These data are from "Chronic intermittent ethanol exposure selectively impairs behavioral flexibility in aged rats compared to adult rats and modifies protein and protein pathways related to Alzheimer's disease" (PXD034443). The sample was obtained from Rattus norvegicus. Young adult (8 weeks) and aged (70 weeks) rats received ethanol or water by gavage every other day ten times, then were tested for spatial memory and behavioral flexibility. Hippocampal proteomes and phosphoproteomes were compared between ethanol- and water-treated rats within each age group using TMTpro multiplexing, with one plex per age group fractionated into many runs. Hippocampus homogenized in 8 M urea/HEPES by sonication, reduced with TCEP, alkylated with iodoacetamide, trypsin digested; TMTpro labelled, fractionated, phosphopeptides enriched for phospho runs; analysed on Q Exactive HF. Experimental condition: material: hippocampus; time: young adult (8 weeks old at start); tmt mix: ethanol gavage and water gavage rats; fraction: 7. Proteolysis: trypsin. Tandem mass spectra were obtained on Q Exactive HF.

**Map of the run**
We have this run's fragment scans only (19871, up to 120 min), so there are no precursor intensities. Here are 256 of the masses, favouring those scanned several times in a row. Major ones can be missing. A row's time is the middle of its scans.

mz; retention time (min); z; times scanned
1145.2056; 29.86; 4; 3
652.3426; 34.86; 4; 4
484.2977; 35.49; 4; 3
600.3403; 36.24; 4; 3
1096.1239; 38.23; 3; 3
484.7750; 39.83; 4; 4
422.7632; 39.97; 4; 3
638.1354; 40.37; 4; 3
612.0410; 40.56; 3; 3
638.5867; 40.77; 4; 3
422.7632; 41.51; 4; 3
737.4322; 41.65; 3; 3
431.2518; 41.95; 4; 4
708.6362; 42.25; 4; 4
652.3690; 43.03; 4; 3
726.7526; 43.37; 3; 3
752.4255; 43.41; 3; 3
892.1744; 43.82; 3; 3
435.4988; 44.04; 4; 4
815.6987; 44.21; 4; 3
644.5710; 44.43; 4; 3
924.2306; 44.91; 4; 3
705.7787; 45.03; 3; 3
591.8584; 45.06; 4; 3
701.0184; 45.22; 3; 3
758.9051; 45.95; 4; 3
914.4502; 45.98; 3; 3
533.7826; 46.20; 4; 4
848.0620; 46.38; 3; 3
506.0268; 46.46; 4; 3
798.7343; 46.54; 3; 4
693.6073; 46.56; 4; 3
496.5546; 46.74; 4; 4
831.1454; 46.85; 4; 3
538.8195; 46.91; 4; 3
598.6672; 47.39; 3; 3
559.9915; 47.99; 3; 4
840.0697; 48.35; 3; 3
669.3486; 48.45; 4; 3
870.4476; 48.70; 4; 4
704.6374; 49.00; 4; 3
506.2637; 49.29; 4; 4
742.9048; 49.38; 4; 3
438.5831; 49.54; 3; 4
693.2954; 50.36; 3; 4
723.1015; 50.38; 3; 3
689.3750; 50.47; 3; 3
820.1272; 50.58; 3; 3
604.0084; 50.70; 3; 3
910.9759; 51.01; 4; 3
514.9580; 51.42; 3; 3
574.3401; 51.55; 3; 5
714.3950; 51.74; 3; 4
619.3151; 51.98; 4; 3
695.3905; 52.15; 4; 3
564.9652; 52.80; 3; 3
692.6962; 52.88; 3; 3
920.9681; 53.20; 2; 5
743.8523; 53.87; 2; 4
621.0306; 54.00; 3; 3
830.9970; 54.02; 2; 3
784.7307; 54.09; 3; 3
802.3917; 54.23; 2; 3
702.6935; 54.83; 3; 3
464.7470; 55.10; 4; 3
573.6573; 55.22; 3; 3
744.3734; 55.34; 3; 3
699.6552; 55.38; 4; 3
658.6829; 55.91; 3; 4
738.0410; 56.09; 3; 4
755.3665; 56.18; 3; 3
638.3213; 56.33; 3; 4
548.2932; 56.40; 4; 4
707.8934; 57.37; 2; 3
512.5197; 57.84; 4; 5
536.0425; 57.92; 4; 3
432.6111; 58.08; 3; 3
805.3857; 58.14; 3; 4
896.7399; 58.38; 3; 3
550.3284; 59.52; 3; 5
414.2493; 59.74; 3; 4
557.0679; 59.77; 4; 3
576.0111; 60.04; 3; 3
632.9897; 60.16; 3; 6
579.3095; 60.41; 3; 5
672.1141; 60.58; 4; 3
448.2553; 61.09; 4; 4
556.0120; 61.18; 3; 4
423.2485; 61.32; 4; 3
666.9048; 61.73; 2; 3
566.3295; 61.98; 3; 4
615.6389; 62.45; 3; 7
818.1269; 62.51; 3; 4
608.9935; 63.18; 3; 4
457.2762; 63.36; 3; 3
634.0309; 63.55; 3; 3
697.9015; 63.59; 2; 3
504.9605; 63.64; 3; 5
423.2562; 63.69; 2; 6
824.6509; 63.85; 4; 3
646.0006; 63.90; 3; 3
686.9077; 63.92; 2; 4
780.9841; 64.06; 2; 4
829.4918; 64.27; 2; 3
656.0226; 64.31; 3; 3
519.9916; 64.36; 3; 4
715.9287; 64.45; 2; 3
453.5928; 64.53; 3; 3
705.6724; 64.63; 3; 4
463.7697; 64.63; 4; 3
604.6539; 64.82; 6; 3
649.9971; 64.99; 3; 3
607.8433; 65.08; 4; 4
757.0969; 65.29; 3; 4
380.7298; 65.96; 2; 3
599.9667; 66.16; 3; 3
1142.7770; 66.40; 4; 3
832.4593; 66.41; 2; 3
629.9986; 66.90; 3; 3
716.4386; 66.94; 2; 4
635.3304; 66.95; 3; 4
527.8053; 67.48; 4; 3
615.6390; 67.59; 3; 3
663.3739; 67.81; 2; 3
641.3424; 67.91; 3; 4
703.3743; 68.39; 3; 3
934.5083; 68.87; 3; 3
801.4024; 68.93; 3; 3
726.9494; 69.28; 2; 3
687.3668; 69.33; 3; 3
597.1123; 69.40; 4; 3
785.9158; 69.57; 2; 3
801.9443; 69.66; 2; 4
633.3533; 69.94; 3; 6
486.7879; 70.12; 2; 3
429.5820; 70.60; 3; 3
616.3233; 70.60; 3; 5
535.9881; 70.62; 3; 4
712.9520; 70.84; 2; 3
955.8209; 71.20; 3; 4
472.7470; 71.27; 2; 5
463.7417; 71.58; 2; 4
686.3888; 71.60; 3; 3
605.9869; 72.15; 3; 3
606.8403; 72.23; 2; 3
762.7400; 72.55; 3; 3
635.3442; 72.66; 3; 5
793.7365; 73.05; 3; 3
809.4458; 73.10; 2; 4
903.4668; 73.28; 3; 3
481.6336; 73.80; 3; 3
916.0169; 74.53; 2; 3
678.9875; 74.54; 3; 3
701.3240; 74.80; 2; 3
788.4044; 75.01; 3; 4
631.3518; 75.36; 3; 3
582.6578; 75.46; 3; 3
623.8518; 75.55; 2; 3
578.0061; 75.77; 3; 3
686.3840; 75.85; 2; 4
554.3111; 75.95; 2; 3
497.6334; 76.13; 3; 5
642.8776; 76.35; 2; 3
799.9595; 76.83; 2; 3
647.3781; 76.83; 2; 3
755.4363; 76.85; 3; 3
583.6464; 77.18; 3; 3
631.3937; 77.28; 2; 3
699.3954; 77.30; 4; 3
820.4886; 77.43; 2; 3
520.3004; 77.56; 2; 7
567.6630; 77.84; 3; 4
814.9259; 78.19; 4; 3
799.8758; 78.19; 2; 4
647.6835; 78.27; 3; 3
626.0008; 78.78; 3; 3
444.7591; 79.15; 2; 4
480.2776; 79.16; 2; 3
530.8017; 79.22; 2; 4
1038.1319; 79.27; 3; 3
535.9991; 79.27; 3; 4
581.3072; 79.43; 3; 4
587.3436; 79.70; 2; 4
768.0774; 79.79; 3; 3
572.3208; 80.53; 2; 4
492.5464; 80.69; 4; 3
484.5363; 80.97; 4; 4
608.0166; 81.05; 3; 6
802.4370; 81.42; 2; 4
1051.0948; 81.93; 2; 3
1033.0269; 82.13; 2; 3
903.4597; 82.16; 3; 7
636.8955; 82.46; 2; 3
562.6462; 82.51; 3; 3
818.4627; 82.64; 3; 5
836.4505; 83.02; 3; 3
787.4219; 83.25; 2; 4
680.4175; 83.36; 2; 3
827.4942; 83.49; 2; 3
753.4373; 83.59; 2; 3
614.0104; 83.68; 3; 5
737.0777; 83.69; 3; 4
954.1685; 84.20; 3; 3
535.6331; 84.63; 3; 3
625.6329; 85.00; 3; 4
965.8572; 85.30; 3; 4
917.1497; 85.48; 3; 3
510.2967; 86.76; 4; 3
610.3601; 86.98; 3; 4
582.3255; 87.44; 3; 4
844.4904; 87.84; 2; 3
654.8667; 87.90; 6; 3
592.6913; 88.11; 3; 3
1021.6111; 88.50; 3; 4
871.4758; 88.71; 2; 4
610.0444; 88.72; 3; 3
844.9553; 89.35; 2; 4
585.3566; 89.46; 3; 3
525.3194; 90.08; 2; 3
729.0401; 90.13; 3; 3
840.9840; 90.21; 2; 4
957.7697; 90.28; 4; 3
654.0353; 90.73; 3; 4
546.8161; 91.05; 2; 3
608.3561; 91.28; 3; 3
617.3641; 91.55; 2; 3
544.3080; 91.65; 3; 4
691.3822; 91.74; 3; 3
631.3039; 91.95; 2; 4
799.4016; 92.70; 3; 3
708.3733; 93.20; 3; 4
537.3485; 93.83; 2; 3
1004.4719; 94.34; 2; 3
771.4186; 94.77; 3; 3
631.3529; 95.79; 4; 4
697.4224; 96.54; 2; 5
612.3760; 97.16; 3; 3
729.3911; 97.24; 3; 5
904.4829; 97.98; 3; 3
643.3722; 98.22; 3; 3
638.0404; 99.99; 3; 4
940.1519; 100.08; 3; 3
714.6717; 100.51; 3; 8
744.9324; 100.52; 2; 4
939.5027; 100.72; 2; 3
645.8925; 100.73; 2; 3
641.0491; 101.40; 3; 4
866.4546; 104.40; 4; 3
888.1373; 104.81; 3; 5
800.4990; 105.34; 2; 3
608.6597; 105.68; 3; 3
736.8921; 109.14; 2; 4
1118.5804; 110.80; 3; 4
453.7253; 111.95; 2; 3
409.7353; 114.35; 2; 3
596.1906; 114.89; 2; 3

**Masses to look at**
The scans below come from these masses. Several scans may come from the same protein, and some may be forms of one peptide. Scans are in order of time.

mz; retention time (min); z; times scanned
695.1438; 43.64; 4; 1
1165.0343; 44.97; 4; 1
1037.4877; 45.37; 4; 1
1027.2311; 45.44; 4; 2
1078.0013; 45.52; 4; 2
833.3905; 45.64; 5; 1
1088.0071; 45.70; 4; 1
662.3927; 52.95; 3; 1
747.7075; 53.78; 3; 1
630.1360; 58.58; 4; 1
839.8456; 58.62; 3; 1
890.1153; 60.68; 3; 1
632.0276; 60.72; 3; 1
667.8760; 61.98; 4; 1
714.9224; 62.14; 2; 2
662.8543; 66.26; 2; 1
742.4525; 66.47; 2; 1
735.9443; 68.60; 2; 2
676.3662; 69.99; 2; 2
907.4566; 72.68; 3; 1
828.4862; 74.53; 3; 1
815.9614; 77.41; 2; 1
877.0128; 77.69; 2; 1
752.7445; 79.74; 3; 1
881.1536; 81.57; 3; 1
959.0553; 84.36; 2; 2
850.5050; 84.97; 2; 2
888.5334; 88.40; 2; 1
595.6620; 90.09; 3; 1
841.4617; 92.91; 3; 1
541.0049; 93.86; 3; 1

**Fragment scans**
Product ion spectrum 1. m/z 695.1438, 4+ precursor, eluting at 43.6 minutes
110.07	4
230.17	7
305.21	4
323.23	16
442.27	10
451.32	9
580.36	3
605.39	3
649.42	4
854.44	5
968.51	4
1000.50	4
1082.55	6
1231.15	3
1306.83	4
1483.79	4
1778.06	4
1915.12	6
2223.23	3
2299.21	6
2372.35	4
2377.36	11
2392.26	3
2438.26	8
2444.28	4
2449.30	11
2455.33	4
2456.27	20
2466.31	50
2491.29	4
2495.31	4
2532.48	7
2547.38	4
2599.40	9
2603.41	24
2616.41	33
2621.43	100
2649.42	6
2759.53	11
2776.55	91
First choice: [+304.2071]-EDNSIHWERPQK[+304.2071]PTK[+304.2071] [90%]
Protein: Alpha-1-inhibitor 3 (A1i3, P14046) (or a close relative)
Assignments: 110.07 H immonium, 305.21 whole tag, 451.32 y1, 605.39 y5++, 649.42 y3, 1000.50 b6, 1306.83 y6, 1778.06 y9, 1915.12 y10

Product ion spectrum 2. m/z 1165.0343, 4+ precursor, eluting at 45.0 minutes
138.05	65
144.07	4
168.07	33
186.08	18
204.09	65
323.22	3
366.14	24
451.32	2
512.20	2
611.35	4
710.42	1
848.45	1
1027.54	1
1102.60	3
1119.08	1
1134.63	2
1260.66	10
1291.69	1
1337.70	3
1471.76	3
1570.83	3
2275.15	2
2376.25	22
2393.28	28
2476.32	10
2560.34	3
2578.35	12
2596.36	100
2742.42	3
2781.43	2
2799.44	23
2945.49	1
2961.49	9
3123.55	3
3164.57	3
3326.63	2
First choice: not identified

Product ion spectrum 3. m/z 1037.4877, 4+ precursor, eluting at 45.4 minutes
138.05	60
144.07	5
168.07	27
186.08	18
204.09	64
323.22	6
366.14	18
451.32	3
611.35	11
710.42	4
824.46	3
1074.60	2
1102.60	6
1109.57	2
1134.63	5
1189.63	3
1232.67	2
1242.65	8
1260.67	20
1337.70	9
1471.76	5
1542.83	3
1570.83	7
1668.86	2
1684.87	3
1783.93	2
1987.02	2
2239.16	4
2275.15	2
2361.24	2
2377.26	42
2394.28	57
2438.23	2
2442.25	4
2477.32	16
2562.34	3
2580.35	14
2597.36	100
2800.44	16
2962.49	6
First choice: [+304.2071]-LNQASFHSAPNVNVC[+57.0215]K[+304.2071] with an N-glycan of about 1753 Da, composition not settled [90%]
Protein: Synaptophysin-like 1 (Sypl1, A0A8I6A9F2)
Assignments: 138.05 ox HexNAc fragment, 144.07 ox HexNAc fragment, 168.07 ox HexNAc-2H2O, 186.08 ox HexNAc-H2O, 204.09 ox HexNAc, 366.14 ox HexHexNAc, 451.32 y1, 611.35 y2, 710.42 y3, 824.46 y4, 1074.60 a7, 1102.60 b7, 1134.63 y7, 1189.63 b8, 1232.67 a9, 1242.65 b9-H2O, 1260.67 b9, 1471.76 b11, 1542.83 a12, 1570.83 b12, 1684.87 b13, 1783.93 b14, 2394.28 Y0, 2597.36 Y1, 2800.44 Y2, 2962.49 Y3

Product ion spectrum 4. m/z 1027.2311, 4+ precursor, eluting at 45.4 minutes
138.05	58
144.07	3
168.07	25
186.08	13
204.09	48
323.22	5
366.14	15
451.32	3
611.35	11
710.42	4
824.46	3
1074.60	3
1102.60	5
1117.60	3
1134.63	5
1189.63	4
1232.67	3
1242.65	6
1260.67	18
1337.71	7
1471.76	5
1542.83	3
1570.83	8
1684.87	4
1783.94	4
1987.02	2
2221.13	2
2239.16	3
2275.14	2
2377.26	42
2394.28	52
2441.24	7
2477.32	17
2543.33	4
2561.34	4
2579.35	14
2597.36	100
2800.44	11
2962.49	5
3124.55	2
First choice: [+304.2071]-LNQASFHSAPNVNVC[+57.0215]K[+304.2071] with an N-glycan of about 1712 Da, composition not settled [90%]
Protein: Synaptophysin-like 1 (Sypl1, A0A8I6A9F2)
Assignments: 138.05 ox HexNAc fragment, 144.07 ox HexNAc fragment, 168.07 ox HexNAc-2H2O, 186.08 ox HexNAc-H2O, 204.09 ox HexNAc, 366.14 ox HexHexNAc, 451.32 y1, 611.35 y2, 710.42 y3, 824.46 y4, 1074.60 a7, 1102.60 b7, 1117.60 y7-NH3, 1134.63 y7, 1189.63 b8, 1232.67 a9, 1242.65 b9-H2O, 1260.67 b9, 1471.76 b11, 1542.83 a12, 1570.83 b12, 1684.87 b13, 1783.94 b14, 2394.28 Y0, 2597.36 Y1, 2800.44 Y2, 2962.49 Y3, 3124.55 Y4

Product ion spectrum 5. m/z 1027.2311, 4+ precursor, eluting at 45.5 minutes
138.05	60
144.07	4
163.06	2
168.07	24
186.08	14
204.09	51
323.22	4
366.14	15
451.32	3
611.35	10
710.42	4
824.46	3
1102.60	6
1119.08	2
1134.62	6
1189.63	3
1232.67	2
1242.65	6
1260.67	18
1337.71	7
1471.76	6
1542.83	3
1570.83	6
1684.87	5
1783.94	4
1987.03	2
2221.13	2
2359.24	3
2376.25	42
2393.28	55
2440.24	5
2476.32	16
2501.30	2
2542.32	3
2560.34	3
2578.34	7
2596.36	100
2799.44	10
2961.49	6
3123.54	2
First choice: not identified

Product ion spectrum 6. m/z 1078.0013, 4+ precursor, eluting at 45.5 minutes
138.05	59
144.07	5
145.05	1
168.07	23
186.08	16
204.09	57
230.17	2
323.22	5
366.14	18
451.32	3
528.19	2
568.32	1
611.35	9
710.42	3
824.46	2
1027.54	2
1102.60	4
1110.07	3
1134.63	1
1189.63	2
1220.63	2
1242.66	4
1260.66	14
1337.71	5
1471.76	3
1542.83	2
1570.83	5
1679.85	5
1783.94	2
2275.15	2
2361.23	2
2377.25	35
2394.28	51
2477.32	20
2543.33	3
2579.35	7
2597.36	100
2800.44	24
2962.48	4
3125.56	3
First choice: [+304.2071]-LNQASFHSAPNVNVC[+57.0215]K[+304.2071] carrying about 1915 Da of N-glycan of unsettled composition [90%]
Protein: Synaptophysin-like 1 (Sypl1, A0A8I6A9F2)
Assignments: 138.05 ox HexNAc fragment, 144.07 ox HexNAc fragment, 168.07 ox HexNAc-2H2O, 186.08 ox HexNAc-H2O, 204.09 ox HexNAc, 366.14 ox HexHexNAc, 451.32 y1, 528.19 ox Hex2HexNAc, 611.35 y2, 710.42 y3, 824.46 y4, 1102.60 b7, 1134.63 y7, 1189.63 b8, 1242.66 b9-H2O, 1260.66 b9, 1471.76 b11, 1542.83 a12, 1570.83 b12, 1783.94 b14, 2394.28 Y0, 2597.36 Y1, 2800.44 Y2, 2962.48 Y3

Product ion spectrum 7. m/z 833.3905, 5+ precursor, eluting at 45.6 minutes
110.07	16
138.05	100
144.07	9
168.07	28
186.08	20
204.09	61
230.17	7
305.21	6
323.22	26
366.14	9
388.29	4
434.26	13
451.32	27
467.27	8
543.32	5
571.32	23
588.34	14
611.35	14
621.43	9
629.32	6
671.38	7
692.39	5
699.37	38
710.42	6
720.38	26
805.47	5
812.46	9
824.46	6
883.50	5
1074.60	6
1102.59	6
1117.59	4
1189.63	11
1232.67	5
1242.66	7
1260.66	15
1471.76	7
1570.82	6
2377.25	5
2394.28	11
First choice: no reliable match

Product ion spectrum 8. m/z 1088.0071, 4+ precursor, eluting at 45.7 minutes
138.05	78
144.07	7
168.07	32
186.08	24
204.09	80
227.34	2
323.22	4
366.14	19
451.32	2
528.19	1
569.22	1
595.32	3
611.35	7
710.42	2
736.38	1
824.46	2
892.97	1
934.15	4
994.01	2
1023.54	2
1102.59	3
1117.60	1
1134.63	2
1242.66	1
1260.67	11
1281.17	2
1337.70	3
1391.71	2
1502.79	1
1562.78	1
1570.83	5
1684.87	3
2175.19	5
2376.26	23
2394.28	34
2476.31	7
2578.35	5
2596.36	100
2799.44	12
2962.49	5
First choice: [+304.2071]-LNQASFHSAPNVNVC[+57.0215]K[+304.2071] with an N-glycan of about 1955 Da, composition not settled [90%]
Protein: Synaptophysin-like 1 (Sypl1, A0A8I6A9F2)
Assignments: 138.05 ox HexNAc fragment, 144.07 ox HexNAc fragment, 168.07 ox HexNAc-2H2O, 186.08 ox HexNAc-H2O, 204.09 ox HexNAc, 366.14 ox HexHexNAc, 451.32 y1, 528.19 ox Hex2HexNAc, 595.32 b8++, 611.35 y2, 710.42 y3, 736.38 b11++, 824.46 y4, 934.15 Y2+++, 1102.59 b7, 1117.60 y7-NH3, 1134.63 y7, 1242.66 b9-H2O, 1260.67 b9, 1562.78 Y4++, 1570.83 b12, 1684.87 b13, 2394.28 Y0, 2962.49 Y3

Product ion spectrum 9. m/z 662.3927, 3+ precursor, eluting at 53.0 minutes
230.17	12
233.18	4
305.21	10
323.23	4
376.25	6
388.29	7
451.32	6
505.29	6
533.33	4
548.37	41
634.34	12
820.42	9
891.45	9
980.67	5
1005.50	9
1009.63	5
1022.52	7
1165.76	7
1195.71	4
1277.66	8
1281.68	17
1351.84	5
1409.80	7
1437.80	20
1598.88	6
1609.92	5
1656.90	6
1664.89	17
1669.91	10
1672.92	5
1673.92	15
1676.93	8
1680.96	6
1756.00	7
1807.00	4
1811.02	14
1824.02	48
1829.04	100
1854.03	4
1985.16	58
First choice: [+304.2071]-AEEWANK[+304.2071]PK[+304.2071] [99%]
Protein: Probable E3 ubiquitin-protein ligase IRF2BPL (Irf2bpl, Q5EIC4)
Assignments: 305.21 whole tag, 376.25 b1, 451.32 y1, 505.29 b2, 548.37 y2, 634.34 b3, 820.42 b4, 891.45 b5, 980.67 y3, 1005.50 b6, 1165.76 y5, 1351.84 y6, 1409.80 a7, 1437.80 b7, 1609.92 y8, 1985.16 parent

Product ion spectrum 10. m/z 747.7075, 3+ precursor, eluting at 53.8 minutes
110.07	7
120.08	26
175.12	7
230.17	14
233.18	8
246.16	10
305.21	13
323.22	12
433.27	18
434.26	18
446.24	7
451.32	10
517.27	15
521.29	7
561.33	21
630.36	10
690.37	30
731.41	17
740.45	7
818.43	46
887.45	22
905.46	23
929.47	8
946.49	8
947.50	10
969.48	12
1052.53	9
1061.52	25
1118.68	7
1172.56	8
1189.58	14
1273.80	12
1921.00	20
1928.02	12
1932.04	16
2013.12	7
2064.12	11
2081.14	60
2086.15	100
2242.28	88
First choice: [+304.2071]-QQEQSFQDQSTLAAEAR [99%]
Protein: tRNA-splicing endonuclease subunit Sen34 (Tsen34, A0ABK0L8H2)
Assignments: 120.08 F immonium, 175.12 y1, 246.16 y2, 305.21 whole tag, 433.27 b1, 446.24 y4, 517.27 y5, 561.33 b2, 630.36 y6, 690.37 b3, 731.41 y7, 818.43 b4, 887.45 b5-H2O, 905.46 b5, 929.47 y9-NH3, 946.49 y9, 1052.53 b6, 1061.52 y10, 1172.56 y11-NH3, 1189.58 y11

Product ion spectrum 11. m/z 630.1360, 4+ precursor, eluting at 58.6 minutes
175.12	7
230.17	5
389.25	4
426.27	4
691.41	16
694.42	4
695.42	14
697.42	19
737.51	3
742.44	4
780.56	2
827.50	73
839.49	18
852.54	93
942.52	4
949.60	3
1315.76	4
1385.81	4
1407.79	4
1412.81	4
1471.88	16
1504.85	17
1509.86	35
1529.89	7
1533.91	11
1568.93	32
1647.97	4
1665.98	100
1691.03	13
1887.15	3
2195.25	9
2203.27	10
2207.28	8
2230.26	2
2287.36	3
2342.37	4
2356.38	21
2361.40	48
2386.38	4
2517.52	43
First choice: [+304.2071]-K[+304.2071]DPPPK[+304.2071]DPVIETIR [99%]
Protein: Alpha-1-inhibitor 3 (A1i3, P14046) (or a close relative)
Assignments: 175.12 y1, 389.25 y3, 737.51 b1, 742.44 PPK[+304.2071]D internal, 827.50 y7, 839.49 PPPK[+304.2071]D internal, 852.54 b2, 942.52 y8, 949.60 b3, 1471.88 y10, 1568.93 y11, 1647.97 y12-H2O, 1665.98 y12, 1691.03 b7, 1887.15 b9, 2517.52 parent

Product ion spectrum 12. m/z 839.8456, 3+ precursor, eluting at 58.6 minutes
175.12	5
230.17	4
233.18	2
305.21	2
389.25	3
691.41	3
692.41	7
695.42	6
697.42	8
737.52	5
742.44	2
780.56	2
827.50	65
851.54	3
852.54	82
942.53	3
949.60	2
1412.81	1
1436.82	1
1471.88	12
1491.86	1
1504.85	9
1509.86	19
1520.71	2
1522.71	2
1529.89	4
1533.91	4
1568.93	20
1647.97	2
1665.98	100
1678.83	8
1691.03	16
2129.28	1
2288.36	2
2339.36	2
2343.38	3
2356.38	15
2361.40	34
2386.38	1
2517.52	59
Same neutral mass as scan 11, at another charge and at about the same time. The peaks in common include that scan's b7, y1, y3, y7, y8, y10, y11 and y12.
First choice: [+304.2071]-K[+304.2071]DPPPK[+304.2071]DPVIETIR [99%]
Protein: Alpha-1-inhibitor 3 (A1i3, P14046) (or a close relative)
Assignments: 175.12 y1, 305.21 whole tag, 389.25 y3, 737.52 b1, 742.44 PPK[+304.2071]D internal, 827.50 y7, 852.54 b2, 942.53 y8, 949.60 b3, 1471.88 y10, 1568.93 y11, 1647.97 y12-H2O, 1665.98 y12, 1691.03 b7, 2129.28 b11, 2517.52 parent

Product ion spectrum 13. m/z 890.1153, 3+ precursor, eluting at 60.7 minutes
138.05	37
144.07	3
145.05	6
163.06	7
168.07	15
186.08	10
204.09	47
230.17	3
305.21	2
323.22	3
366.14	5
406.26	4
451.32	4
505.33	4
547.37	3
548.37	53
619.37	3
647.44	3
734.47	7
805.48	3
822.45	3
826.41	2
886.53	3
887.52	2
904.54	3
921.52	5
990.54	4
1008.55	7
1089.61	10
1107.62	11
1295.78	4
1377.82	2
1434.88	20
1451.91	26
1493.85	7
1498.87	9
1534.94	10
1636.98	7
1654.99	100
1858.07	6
First choice: [+304.2071]-TVN[+1216.4229]VSVPK[+304.2071] [90%]
Protein: Lipid scramblase CLPTM1L (Clptm1l, A6JUX5)
Assignments: 138.05 ox HexNAc fragment, 144.07 ox HexNAc fragment, 168.07 ox HexNAc-2H2O, 186.08 ox HexNAc-H2O, 204.09 ox HexNAc, 305.21 whole tag, 366.14 ox HexHexNAc, 406.26 b1, 451.32 y1, 505.33 b2, 548.37 y2, 619.37 b3, 647.44 y3, 734.47 y4, 805.48 b5, 886.53 b6-H2O, 887.52 b6-NH3, 904.54 b6, 1451.91 Y0, 1654.99 Y1, 1858.07 Y2

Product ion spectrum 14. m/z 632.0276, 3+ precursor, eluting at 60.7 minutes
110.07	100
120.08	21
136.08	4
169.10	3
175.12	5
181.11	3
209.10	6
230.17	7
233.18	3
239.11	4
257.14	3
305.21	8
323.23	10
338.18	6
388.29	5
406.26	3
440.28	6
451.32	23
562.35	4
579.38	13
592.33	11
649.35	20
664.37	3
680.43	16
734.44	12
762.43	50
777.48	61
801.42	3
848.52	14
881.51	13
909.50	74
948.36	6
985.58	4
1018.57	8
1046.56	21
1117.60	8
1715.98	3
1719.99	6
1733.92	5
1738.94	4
First choice: [+304.2071]-TADGLFHAPTQK[+304.2071] [99%]
Protein: E3 ubiquitin-protein ligase pellino homolog (Peli2, A0A8I5YCN0)
Assignments: 110.07 H immonium, 120.08 F immonium, 169.10 AP internal, 181.11 HA-CO internal, 209.10 HA internal, 305.21 whole tag, 406.26 b1, 451.32 y1, 562.35 y2-NH3, 579.38 y2, 592.33 b3, 649.35 b4, 680.43 y3, 734.44 a5, 762.43 b5, 777.48 y4, 848.52 y5, 881.51 a6, 909.50 b6, 985.58 y6, 1018.57 a7, 1046.56 b7, 1117.60 b8

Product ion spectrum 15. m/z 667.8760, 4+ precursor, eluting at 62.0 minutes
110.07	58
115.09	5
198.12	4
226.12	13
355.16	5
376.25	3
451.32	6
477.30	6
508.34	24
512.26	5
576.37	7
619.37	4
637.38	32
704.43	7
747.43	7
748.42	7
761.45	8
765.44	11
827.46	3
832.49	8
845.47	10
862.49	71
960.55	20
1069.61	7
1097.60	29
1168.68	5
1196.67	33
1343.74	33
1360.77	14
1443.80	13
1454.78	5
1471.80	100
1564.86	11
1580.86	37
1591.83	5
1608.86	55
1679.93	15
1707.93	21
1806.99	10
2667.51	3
First choice: [+304.2071]-ATVQGAQHVFQHVVPQEGK[+304.2071] [99%]
Protein: Bleomycin hydrolase (Blmh, P70645)
Assignments: 110.07 H immonium, 198.12 PQ-CO internal, 226.12 PQ internal, 355.16 PQE internal, 376.25 b1, 451.32 y1, 477.30 b2, 508.34 y2, 512.26 QHVF internal, 576.37 b3, 619.37 y3-H2O, 637.38 y3, 704.43 b4, 747.43 y4-H2O, 748.42 y4-NH3, 761.45 b5, 765.44 y4, 832.49 b6, 845.47 y5-NH3, 862.49 y5, 960.55 b7, 1069.61 a8, 1097.60 b8, 1168.68 a9, 1196.67 b9, 1343.74 b10, 1443.80 a11, 1454.78 b11-NH3, 1471.80 b11, 1580.86 a12, 1591.83 b12-NH3, 1608.86 b12, 1679.93 a13, 1707.93 b13, 1806.99 b14

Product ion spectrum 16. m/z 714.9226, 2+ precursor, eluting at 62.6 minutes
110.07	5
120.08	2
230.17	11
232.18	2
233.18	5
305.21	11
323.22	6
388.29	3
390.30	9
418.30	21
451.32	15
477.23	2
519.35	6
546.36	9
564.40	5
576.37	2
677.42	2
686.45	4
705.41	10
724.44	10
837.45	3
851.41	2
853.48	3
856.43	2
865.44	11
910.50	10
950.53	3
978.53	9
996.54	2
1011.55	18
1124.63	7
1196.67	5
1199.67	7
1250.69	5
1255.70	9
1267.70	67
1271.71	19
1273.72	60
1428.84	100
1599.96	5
First choice: [+304.2071]-LTGEC[+57.0215]LK[+304.2071] [99%]
Protein: Laminin subunit gamma-1 (Lamc1, F1MAA7)
Assignments: 305.21 whole tag, 390.30 a1, 418.30 b1, 451.32 y1, 519.35 b2, 564.40 y2, 576.37 b3, 677.42 a4, 705.41 b4, 724.44 y3, 837.45 a5, 853.48 y4, 865.44 b5, 910.50 y5, 950.53 a6, 978.53 b6, 1011.55 y6, 1428.84 parent

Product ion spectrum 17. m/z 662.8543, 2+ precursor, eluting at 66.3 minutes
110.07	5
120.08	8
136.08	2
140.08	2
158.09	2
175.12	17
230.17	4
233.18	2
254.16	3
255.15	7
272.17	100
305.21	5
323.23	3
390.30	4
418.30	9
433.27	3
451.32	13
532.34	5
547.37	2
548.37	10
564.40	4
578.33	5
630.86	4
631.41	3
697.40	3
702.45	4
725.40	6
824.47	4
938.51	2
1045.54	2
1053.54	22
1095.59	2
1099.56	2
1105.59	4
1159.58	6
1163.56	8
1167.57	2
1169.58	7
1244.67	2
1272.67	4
First choice: [+304.2071]-IC[+57.0215]FVNDPR [99%]
Protein: Bleomycin hydrolase (Blmh, P70645)
Assignments: 120.08 F immonium, 158.09 y1-NH3, 175.12 y1, 254.16 y2-H2O, 255.15 y2-NH3, 272.17 y2, 305.21 whole tag, 390.30 a1, 418.30 b1, 578.33 b2, 697.40 a3, 725.40 b3, 824.47 b4, 938.51 b5, 1053.54 b6

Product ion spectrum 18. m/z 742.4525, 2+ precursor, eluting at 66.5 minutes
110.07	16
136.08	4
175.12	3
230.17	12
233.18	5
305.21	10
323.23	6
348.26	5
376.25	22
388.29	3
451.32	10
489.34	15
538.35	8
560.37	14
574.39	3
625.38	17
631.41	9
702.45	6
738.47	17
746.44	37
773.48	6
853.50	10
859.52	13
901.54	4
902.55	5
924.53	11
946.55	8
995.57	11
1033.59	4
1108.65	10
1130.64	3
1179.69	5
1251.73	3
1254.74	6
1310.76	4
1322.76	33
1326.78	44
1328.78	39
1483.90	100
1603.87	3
First choice: [+304.2071]-ALAADISSK[+304.2071] [99%]
Protein: Delta(3,5)-Delta(2,4)-dienoyl-CoA isomerase, mitochondrial (Ech1, Q62651)
Assignments: 305.21 whole tag, 348.26 a1, 376.25 b1, 451.32 y1, 489.34 b2, 538.35 y2, 560.37 b3, 625.38 y3, 631.41 b4, 738.47 y4, 746.44 b5, 853.50 y5, 859.52 b6, 924.53 y6, 946.55 b7, 995.57 y7, 1033.59 b8, 1108.65 y8, 1483.90 parent

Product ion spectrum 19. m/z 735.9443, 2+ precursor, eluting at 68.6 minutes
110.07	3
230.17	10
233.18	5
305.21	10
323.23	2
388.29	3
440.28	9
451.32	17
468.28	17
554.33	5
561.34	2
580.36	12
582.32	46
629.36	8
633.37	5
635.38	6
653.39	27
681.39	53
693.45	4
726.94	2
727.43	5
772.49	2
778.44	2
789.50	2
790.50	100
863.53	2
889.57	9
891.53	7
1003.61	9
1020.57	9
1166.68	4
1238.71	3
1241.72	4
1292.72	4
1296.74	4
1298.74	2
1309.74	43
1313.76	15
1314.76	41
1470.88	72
First choice: [+304.2071]-YNVPLEK[+304.2071] [99%]
Protein: Alpha-1-inhibitor 3 (A1i3, P14046)
Assignments: 305.21 whole tag, 440.28 a1, 451.32 y1, 468.28 b1, 554.33 a2, 580.36 y2, 582.32 b2, 653.39 a3, 681.39 b3, 693.45 y3, 726.94 parent-H2O++, 727.43 parent-NH3++, 772.49 y4-H2O, 778.44 b4, 790.50 y4, 863.53 a5, 889.57 y5, 891.53 b5, 1003.61 y6, 1020.57 b6, 1470.88 parent

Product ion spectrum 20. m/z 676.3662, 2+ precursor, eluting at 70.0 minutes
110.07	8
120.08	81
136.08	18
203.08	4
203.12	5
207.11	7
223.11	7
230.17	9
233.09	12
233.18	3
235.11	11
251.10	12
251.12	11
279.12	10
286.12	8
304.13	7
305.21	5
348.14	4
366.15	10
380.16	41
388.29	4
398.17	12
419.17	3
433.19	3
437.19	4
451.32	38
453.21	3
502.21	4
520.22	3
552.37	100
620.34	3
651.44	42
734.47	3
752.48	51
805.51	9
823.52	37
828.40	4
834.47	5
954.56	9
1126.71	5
First choice: YSFMATVTK[+304.2071] [99%]
Protein: Adenosylhomocysteinase-like 1 (Ahcyl1, A0A8L2UQN5)
Assignments: 120.08 F immonium, 136.08 Y immonium, 203.08 MA internal, 207.11 SF-CO internal, 223.11 a2, 233.09 b2-H2O, 235.11 SF internal, 251.10 b2, 251.12 FM-CO internal, 279.12 FM internal, 286.12 MAT-H2O internal, 304.13 MAT internal, 305.21 whole tag, 348.14 SFM-H2O internal, 366.15 SFM internal, 380.16 b3-H2O, 398.17 b3, 437.19 SFMA internal, 451.32 y1, 552.37 y2, 651.44 y3, 734.47 y4-H2O, 752.48 y4, 805.51 y5-H2O, 823.52 y5, 954.56 y6

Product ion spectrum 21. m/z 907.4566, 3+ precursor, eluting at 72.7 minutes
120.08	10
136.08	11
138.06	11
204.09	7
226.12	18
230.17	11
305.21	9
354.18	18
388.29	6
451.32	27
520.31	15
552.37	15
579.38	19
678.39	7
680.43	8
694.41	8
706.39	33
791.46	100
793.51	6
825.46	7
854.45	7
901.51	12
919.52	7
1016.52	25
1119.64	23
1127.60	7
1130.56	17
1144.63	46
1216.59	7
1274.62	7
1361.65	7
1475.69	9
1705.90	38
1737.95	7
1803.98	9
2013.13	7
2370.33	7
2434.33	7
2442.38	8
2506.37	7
First choice: [+304.2071]-SGAWFYNSGSNTPQQPDQK[+304.2071] [99%]
Protein: Regulating synaptic membrane exocytosis protein 2 (Rims2, Q9JIS1)
Assignments: 120.08 F immonium, 136.08 Y immonium, 226.12 PQ internal, 305.21 whole tag, 354.18 PQQ internal, 451.32 y1, 520.31 b3, 579.38 y2, 678.39 a4, 694.41 y3, 706.39 b4, 791.46 y4, 901.51 y5-H2O, 919.52 y5, 1016.52 b6, 1127.60 y7-NH3, 1130.56 b7, 1144.63 y7, 1274.62 b9, 1361.65 b10, 1475.69 b11

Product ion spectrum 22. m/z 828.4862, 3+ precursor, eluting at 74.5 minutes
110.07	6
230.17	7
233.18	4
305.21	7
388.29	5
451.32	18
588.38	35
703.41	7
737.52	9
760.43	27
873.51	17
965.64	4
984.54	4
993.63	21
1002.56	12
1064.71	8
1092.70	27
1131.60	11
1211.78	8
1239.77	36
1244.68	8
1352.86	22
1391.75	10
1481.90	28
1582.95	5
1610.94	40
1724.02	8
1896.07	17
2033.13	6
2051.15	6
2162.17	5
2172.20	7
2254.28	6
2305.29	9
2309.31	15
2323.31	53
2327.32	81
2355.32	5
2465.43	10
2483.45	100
First choice: unknown

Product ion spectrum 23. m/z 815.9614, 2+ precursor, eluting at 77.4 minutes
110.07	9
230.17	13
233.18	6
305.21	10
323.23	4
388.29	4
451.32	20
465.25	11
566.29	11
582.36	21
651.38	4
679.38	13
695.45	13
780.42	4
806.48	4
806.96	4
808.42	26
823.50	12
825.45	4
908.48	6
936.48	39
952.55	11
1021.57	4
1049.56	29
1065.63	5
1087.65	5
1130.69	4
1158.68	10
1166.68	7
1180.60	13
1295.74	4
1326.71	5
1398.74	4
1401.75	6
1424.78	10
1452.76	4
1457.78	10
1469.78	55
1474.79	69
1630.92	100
First choice: [+304.2071]-C[+57.0215]TLEQIMK[+304.2071] [99%]
Protein: MAP/microtubule affinity-regulating kinase 4 (Mark4, D4A6T9)
Assignments: 305.21 whole tag, 451.32 y1, 465.25 b1, 566.29 b2, 582.36 y2, 651.38 a3, 679.38 b3, 695.45 y3, 780.42 a4, 806.48 y4-NH3, 806.96 parent-H2O++, 808.42 b4, 823.50 y4, 908.48 a5, 936.48 b5, 952.55 y5, 1021.57 a6, 1049.56 b6, 1065.63 y6, 1166.68 y7, 1180.60 b7, 1630.92 parent

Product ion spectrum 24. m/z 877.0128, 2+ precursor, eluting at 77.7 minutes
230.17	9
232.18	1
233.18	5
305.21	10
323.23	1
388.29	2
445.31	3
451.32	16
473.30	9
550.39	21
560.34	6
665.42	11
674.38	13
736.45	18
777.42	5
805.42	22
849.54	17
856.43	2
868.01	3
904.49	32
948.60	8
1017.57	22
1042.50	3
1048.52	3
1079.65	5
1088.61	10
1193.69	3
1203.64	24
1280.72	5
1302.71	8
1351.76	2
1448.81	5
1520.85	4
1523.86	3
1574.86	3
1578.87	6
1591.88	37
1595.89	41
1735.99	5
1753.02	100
First choice: [+304.2071]-PASNMVIADVK[+304.2071] [99%]
Protein: Alpha-1-inhibitor 3 (A1i3, P14046) (or a close relative)
Assignments: 305.21 whole tag, 445.31 a2, 451.32 y1, 473.30 b2, 550.39 y2, 560.34 b3, 665.42 y3, 674.38 b4, 736.45 y4, 777.42 a5, 805.42 b5, 849.54 y5, 868.01 parent-H2O++, 904.49 b6, 948.60 y6, 1017.57 b7, 1079.65 y7, 1088.61 b8, 1193.69 y8, 1203.64 b9, 1280.72 y9, 1302.71 b10, 1351.76 y10, 1753.02 parent

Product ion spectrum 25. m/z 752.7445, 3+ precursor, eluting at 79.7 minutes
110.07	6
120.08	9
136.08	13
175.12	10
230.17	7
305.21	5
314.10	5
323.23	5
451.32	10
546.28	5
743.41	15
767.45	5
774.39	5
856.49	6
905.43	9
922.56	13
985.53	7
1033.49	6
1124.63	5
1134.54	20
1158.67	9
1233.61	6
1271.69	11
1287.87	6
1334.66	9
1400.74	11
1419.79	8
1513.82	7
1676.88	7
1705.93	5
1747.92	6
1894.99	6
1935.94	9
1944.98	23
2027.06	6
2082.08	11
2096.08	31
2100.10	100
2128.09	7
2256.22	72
First choice: [+304.2071]-GFAYIEFSDK[+304.2071]ESVR [99%]
Protein: Polyadenylate-binding protein 2 (Pabpn1, A0A8I6A5F1)
Assignments: 120.08 F immonium, 136.08 Y immonium, 175.12 y1, 305.21 whole tag, 743.41 b4, 856.49 b5, 922.56 y5, 985.53 b6, 1124.63 y7, 1271.69 y8, 1334.66 b9, 1400.74 y9, 1513.82 y10, 1676.88 y11, 1747.92 y12, 1894.99 y13, 2256.22 parent

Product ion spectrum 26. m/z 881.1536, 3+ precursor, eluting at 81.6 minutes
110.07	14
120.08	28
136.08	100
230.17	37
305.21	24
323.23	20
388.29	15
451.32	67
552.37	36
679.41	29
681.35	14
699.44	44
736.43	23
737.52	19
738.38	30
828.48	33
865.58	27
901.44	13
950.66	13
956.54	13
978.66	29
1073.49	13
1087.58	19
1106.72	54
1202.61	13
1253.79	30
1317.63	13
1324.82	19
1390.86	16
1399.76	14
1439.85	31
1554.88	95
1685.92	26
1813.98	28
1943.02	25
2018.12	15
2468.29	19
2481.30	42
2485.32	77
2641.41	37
First choice: [+304.2071]-K[+304.2071]QIQFADDMQEFTK[+304.2071] [99%]
Protein: Adenosylhomocysteinase-like 1 (Ahcyl1, A0A8L2UQN5)
Assignments: 120.08 F immonium, 305.21 whole tag, 451.32 y1, 552.37 y2, 699.44 y3, 737.52 b1, 828.48 y4, 865.58 b2, 950.66 a3, 956.54 y5, 978.66 b3, 1087.58 y6, 1106.72 b4, 1202.61 y7, 1253.79 b5, 1317.63 y8, 1324.82 b6, 1439.85 b7, 1554.88 b8, 1685.92 b9, 1813.98 b10, 1943.02 b11

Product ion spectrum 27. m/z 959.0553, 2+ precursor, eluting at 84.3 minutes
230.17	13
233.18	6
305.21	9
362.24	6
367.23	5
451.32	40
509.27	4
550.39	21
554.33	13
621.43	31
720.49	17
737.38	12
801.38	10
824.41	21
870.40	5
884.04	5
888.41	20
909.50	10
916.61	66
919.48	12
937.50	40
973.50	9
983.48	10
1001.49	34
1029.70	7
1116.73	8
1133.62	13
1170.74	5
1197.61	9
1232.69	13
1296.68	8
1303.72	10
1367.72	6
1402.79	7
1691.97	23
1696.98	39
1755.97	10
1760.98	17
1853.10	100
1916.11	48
First choice: [+304.2071]-GM[+15.9949]YESLPVVAVK[+304.2071] [99%]
Protein: Alpha-1-inhibitor 3 (A1i3, P14046)
Assignments: 305.21 whole tag, 362.24 b1, 367.23 PVVA internal, 451.32 y1, 509.27 b2, 550.39 y2, 621.43 y3, 720.49 y4, 737.38 b4-CH4SO, 801.38 b4, 824.41 b5-CH4SO, 870.40 b5-H2O, 888.41 b5, 916.61 y6, 937.50 b6-CH4SO, 973.50 a6, 983.48 b6-H2O, 1001.49 b6, 1029.70 y7, 1116.73 y8, 1133.62 b8-CH4SO, 1197.61 b8, 1232.69 b9-CH4SO, 1296.68 b9, 1303.72 b10-CH4SO, 1367.72 b10, 1402.79 b11-CH4SO

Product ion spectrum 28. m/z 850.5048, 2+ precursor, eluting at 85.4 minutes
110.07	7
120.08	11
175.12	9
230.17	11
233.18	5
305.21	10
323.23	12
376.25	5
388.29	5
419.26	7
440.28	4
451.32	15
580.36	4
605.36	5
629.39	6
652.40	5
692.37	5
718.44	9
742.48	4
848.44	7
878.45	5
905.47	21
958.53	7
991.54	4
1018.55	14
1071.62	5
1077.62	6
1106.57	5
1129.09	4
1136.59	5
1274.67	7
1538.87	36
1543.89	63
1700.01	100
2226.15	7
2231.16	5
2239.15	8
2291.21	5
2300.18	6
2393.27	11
First choice: [+304.2071]-GGPILGNVTIVAER [90%]
Protein: Mitotic spindle organizing protein 2B (Mzt2b, A0ABK0M5Y9)
Assignments: 175.12 y1, 305.21 whole tag, 419.26 b2, 629.39 b4, 742.48 b5, 958.53 y9, 1071.62 y10, 1700.01 parent

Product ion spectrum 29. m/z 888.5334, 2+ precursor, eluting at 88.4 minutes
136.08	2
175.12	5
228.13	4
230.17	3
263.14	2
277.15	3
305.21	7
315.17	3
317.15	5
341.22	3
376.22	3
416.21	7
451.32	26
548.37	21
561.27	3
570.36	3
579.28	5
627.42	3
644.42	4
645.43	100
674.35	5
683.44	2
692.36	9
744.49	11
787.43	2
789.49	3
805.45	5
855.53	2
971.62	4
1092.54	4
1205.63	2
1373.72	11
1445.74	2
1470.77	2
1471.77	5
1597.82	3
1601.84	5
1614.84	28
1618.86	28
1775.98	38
First choice: TSQVYLIVQVPPK[+304.2071] [99%]
Protein: Limbic system-associated membrane protein (Lsamp, Q62813)
Assignments: 136.08 Y immonium, 228.13 QV internal, 263.14 VY internal, 277.15 YL internal, 305.21 whole tag, 315.17 SQV internal, 317.15 b3, 341.22 IVQ internal, 376.22 VYL internal, 416.21 b4, 451.32 y1, 548.37 y2, 561.27 b5-H2O, 579.28 b5, 627.42 y3-H2O, 645.43 y3, 674.35 b6-H2O, 692.36 b6, 744.49 y4, 787.43 b7-H2O, 805.45 b7, 855.53 y5-NH3, 971.62 y6

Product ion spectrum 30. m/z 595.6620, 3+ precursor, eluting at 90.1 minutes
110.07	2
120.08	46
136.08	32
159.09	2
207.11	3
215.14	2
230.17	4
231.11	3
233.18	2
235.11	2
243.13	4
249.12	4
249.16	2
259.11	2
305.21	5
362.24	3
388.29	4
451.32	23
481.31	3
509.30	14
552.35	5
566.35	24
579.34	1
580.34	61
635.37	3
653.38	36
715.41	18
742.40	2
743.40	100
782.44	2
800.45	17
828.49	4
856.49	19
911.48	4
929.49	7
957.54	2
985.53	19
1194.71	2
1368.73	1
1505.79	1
Against scan 25, this peptide measures about 471.25 Da lighter. Recurring here: scan 25's b4, b5 and b6. Shifted by that mass: that scan's y5 to 451.32 (y1 here), y7 to 653.38 (y3 here), y8 to 800.45 (y4 here), y9 to 929.49 (y5 here).
First choice: [+304.2071]-GFAYIEFSDK[+304.2071] [99%]
Protein: Polyadenylate-binding protein 2 (Pabpn1, A0A8I6A5F1)
Assignments: 120.08 F immonium, 136.08 Y immonium, 207.11 AY-CO internal, 215.14 IE-CO internal, 235.11 AY internal, 243.13 IE internal, 305.21 whole tag, 362.24 b1, 451.32 y1, 481.31 a2, 509.30 b2, 552.35 a3, 566.35 y2, 580.34 b3, 635.37 y3-H2O, 653.38 y3, 715.41 a4, 743.40 b4, 782.44 y4-H2O, 800.45 y4, 828.49 a5, 856.49 b5, 911.48 y5-H2O, 929.49 y5, 957.54 a6, 985.53 b6

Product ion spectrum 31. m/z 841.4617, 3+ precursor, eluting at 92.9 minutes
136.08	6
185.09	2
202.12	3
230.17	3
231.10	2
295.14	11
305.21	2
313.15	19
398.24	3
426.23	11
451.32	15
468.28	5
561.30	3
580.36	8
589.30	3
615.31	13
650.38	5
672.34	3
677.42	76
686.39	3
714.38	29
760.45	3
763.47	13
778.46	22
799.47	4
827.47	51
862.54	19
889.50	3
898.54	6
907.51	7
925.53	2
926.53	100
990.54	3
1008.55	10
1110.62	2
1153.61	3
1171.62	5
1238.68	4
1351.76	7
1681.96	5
First choice: [+304.2071]-YM[+15.9949]VLVPSQLYTETPEK[+304.2071] [99%]
Protein: Alpha-1-inhibitor 3 (A1i3, P14046) (or a close relative)
Assignments: 136.08 Y immonium, 185.09 PS internal, 231.10 TE internal, 295.14 PSQ-H2O internal, 305.21 whole tag, 313.15 PSQ internal, 426.23 PSQL internal, 451.32 y1, 468.28 b1, 580.36 y2, 589.30 PSQLY internal, 615.31 b2, 650.38 b3-CH4SO, 677.42 y3, 686.39 a3, 714.38 b3, 760.45 y4-H2O, 763.47 b4-CH4SO, 778.46 y4, 799.47 a4, 827.47 b4, 862.54 b5-CH4SO, 889.50 y5-H2O, 898.54 a5, 907.51 y5, 926.53 b5, 990.54 y6-H2O, 1008.55 y6, 1110.62 b7, 1153.61 y7-H2O, 1171.62 y7, 1238.68 b8, 1351.76 b9

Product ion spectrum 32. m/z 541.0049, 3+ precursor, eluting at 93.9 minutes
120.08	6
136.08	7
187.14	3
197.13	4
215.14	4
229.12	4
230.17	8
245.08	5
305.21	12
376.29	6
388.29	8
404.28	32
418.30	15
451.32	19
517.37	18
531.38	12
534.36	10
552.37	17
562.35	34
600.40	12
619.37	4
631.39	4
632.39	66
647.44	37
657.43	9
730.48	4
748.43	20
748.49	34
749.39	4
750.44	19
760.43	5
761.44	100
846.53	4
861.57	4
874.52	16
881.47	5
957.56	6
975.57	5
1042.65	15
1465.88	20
First choice: [+304.2071]-VIMVPATPGK[+304.2071] [50%]; alternatively [+304.2071]-VIIAHTETK[+304.2071] with an M+1 precursor [20%]
Protein: Proto-oncogene tyrosine-protein kinase ROS (Ros1, Q63132), if the peptide is right
Assignments, assuming the first: 305.21 whole tag, 376.29 a1, 404.28 b1, 451.32 y1, 517.37 b2, 874.52 y6

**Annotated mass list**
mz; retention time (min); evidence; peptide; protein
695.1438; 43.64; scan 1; [+304.2071]-EDNSIHWERPQK[+304.2071]PTK[+304.2071]; A1i3 (or a close relative)
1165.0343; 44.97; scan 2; no label; -
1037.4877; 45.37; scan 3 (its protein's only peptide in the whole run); [+304.2071]-LNQASFHSAPNVNVC[+57.0215]K[+304.2071], glycosylated (about 1753 Da of glycan, composition uncertain); Sypl1 (rests on one peptide)
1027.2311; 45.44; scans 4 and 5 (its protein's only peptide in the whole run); [+304.2071]-LNQASFHSAPNVNVC[+57.0215]K[+304.2071], glycosylated (about 1712 Da of glycan, composition uncertain); Sypl1 (rests on one peptide)
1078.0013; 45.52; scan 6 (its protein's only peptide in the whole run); [+304.2071]-LNQASFHSAPNVNVC[+57.0215]K[+304.2071] plus an N-glycan near 1915 Da; its composition is open; Sypl1 (rests on one peptide)
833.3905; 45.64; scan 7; no label; -
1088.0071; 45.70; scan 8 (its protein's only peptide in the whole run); [+304.2071]-LNQASFHSAPNVNVC[+57.0215]K[+304.2071] plus an N-glycan near 1955 Da; its composition is open; Sypl1 (rests on one peptide)
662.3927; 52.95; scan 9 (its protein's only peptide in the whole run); [+304.2071]-AEEWANK[+304.2071]PK[+304.2071]; Irf2bpl (rests on one peptide)
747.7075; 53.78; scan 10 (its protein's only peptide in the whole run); [+304.2071]-QQEQSFQDQSTLAAEAR; Tsen34 (rests on one peptide)
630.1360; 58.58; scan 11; [+304.2071]-K[+304.2071]DPPPK[+304.2071]DPVIETIR; A1i3 (or a close relative)
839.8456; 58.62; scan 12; [+304.2071]-K[+304.2071]DPPPK[+304.2071]DPVIETIR; A1i3 (or a close relative)
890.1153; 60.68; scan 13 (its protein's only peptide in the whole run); [+304.2071]-TVN[+1216.4229]VSVPK[+304.2071]; Clptm1l (rests on one peptide)
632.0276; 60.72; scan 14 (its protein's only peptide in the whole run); [+304.2071]-TADGLFHAPTQK[+304.2071]; Peli2 (rests on one peptide)
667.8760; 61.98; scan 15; [+304.2071]-ATVQGAQHVFQHVVPQEGK[+304.2071]; Blmh
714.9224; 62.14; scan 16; [+304.2071]-LTGEC[+57.0215]LK[+304.2071]; Lamc1
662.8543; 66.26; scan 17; [+304.2071]-IC[+57.0215]FVNDPR; Blmh
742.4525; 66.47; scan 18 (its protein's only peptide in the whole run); [+304.2071]-ALAADISSK[+304.2071]; Ech1 (rests on one peptide)
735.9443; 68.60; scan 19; [+304.2071]-YNVPLEK[+304.2071]; A1i3
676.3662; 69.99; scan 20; YSFMATVTK[+304.2071]; Ahcyl1
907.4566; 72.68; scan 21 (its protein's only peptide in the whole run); [+304.2071]-SGAWFYNSGSNTPQQPDQK[+304.2071]; Rims2 (rests on one peptide)
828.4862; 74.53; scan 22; no label; -
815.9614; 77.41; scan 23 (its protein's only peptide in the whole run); [+304.2071]-C[+57.0215]TLEQIMK[+304.2071]; Mark4 (rests on one peptide)
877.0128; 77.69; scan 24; [+304.2071]-PASNMVIADVK[+304.2071]; A1i3 (or a close relative)
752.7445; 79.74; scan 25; [+304.2071]-GFAYIEFSDK[+304.2071]ESVR; Pabpn1
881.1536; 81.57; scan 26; [+304.2071]-K[+304.2071]QIQFADDMQEFTK[+304.2071]; Ahcyl1
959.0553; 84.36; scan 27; [+304.2071]-GM[+15.9949]YESLPVVAVK[+304.2071]; A1i3
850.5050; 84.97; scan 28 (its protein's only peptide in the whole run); [+304.2071]-GGPILGNVTIVAER; Mzt2b (rests on one peptide)
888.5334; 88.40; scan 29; TSQVYLIVQVPPK[+304.2071]; Lsamp
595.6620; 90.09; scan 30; [+304.2071]-GFAYIEFSDK[+304.2071]; Pabpn1
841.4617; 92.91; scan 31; [+304.2071]-YM[+15.9949]VLVPSQLYTETPEK[+304.2071]; A1i3 (or a close relative)
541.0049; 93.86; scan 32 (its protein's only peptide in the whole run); [+304.2071]-VIMVPATPGK[+304.2071] (only a guess); Ros1, if the peptide is right (rests on one peptide)

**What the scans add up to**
- Scans 1, 11, 12, 19, 24, 27 and 31: 6 peptides of Alpha-1-inhibitor 3 (A1i3, P14046). These scans cover residues 31-46, 701-712, 722-735, 1180-1194, 1333-1339 and 1377-1387 of its 1477 residues. 4 of the peptides could also come from a close relative.
- Scans 15 and 17: 2 peptides of Bleomycin hydrolase (Blmh, P70645). These scans cover residues 44-62 and 268-275 of its 454 residues.
- Scans 20 and 26: 2 peptides of Adenosylhomocysteinase-like 1 (Ahcyl1, A0A8L2UQN5). These scans cover residues 28-36 and 40-53 of its 530 residues.
- Scans 25 and 30: 2 peptides of Polyadenylate-binding protein 2 (Pabpn1, A0A8I6A5F1). These scans cover residues 210-223 of its 320 residues.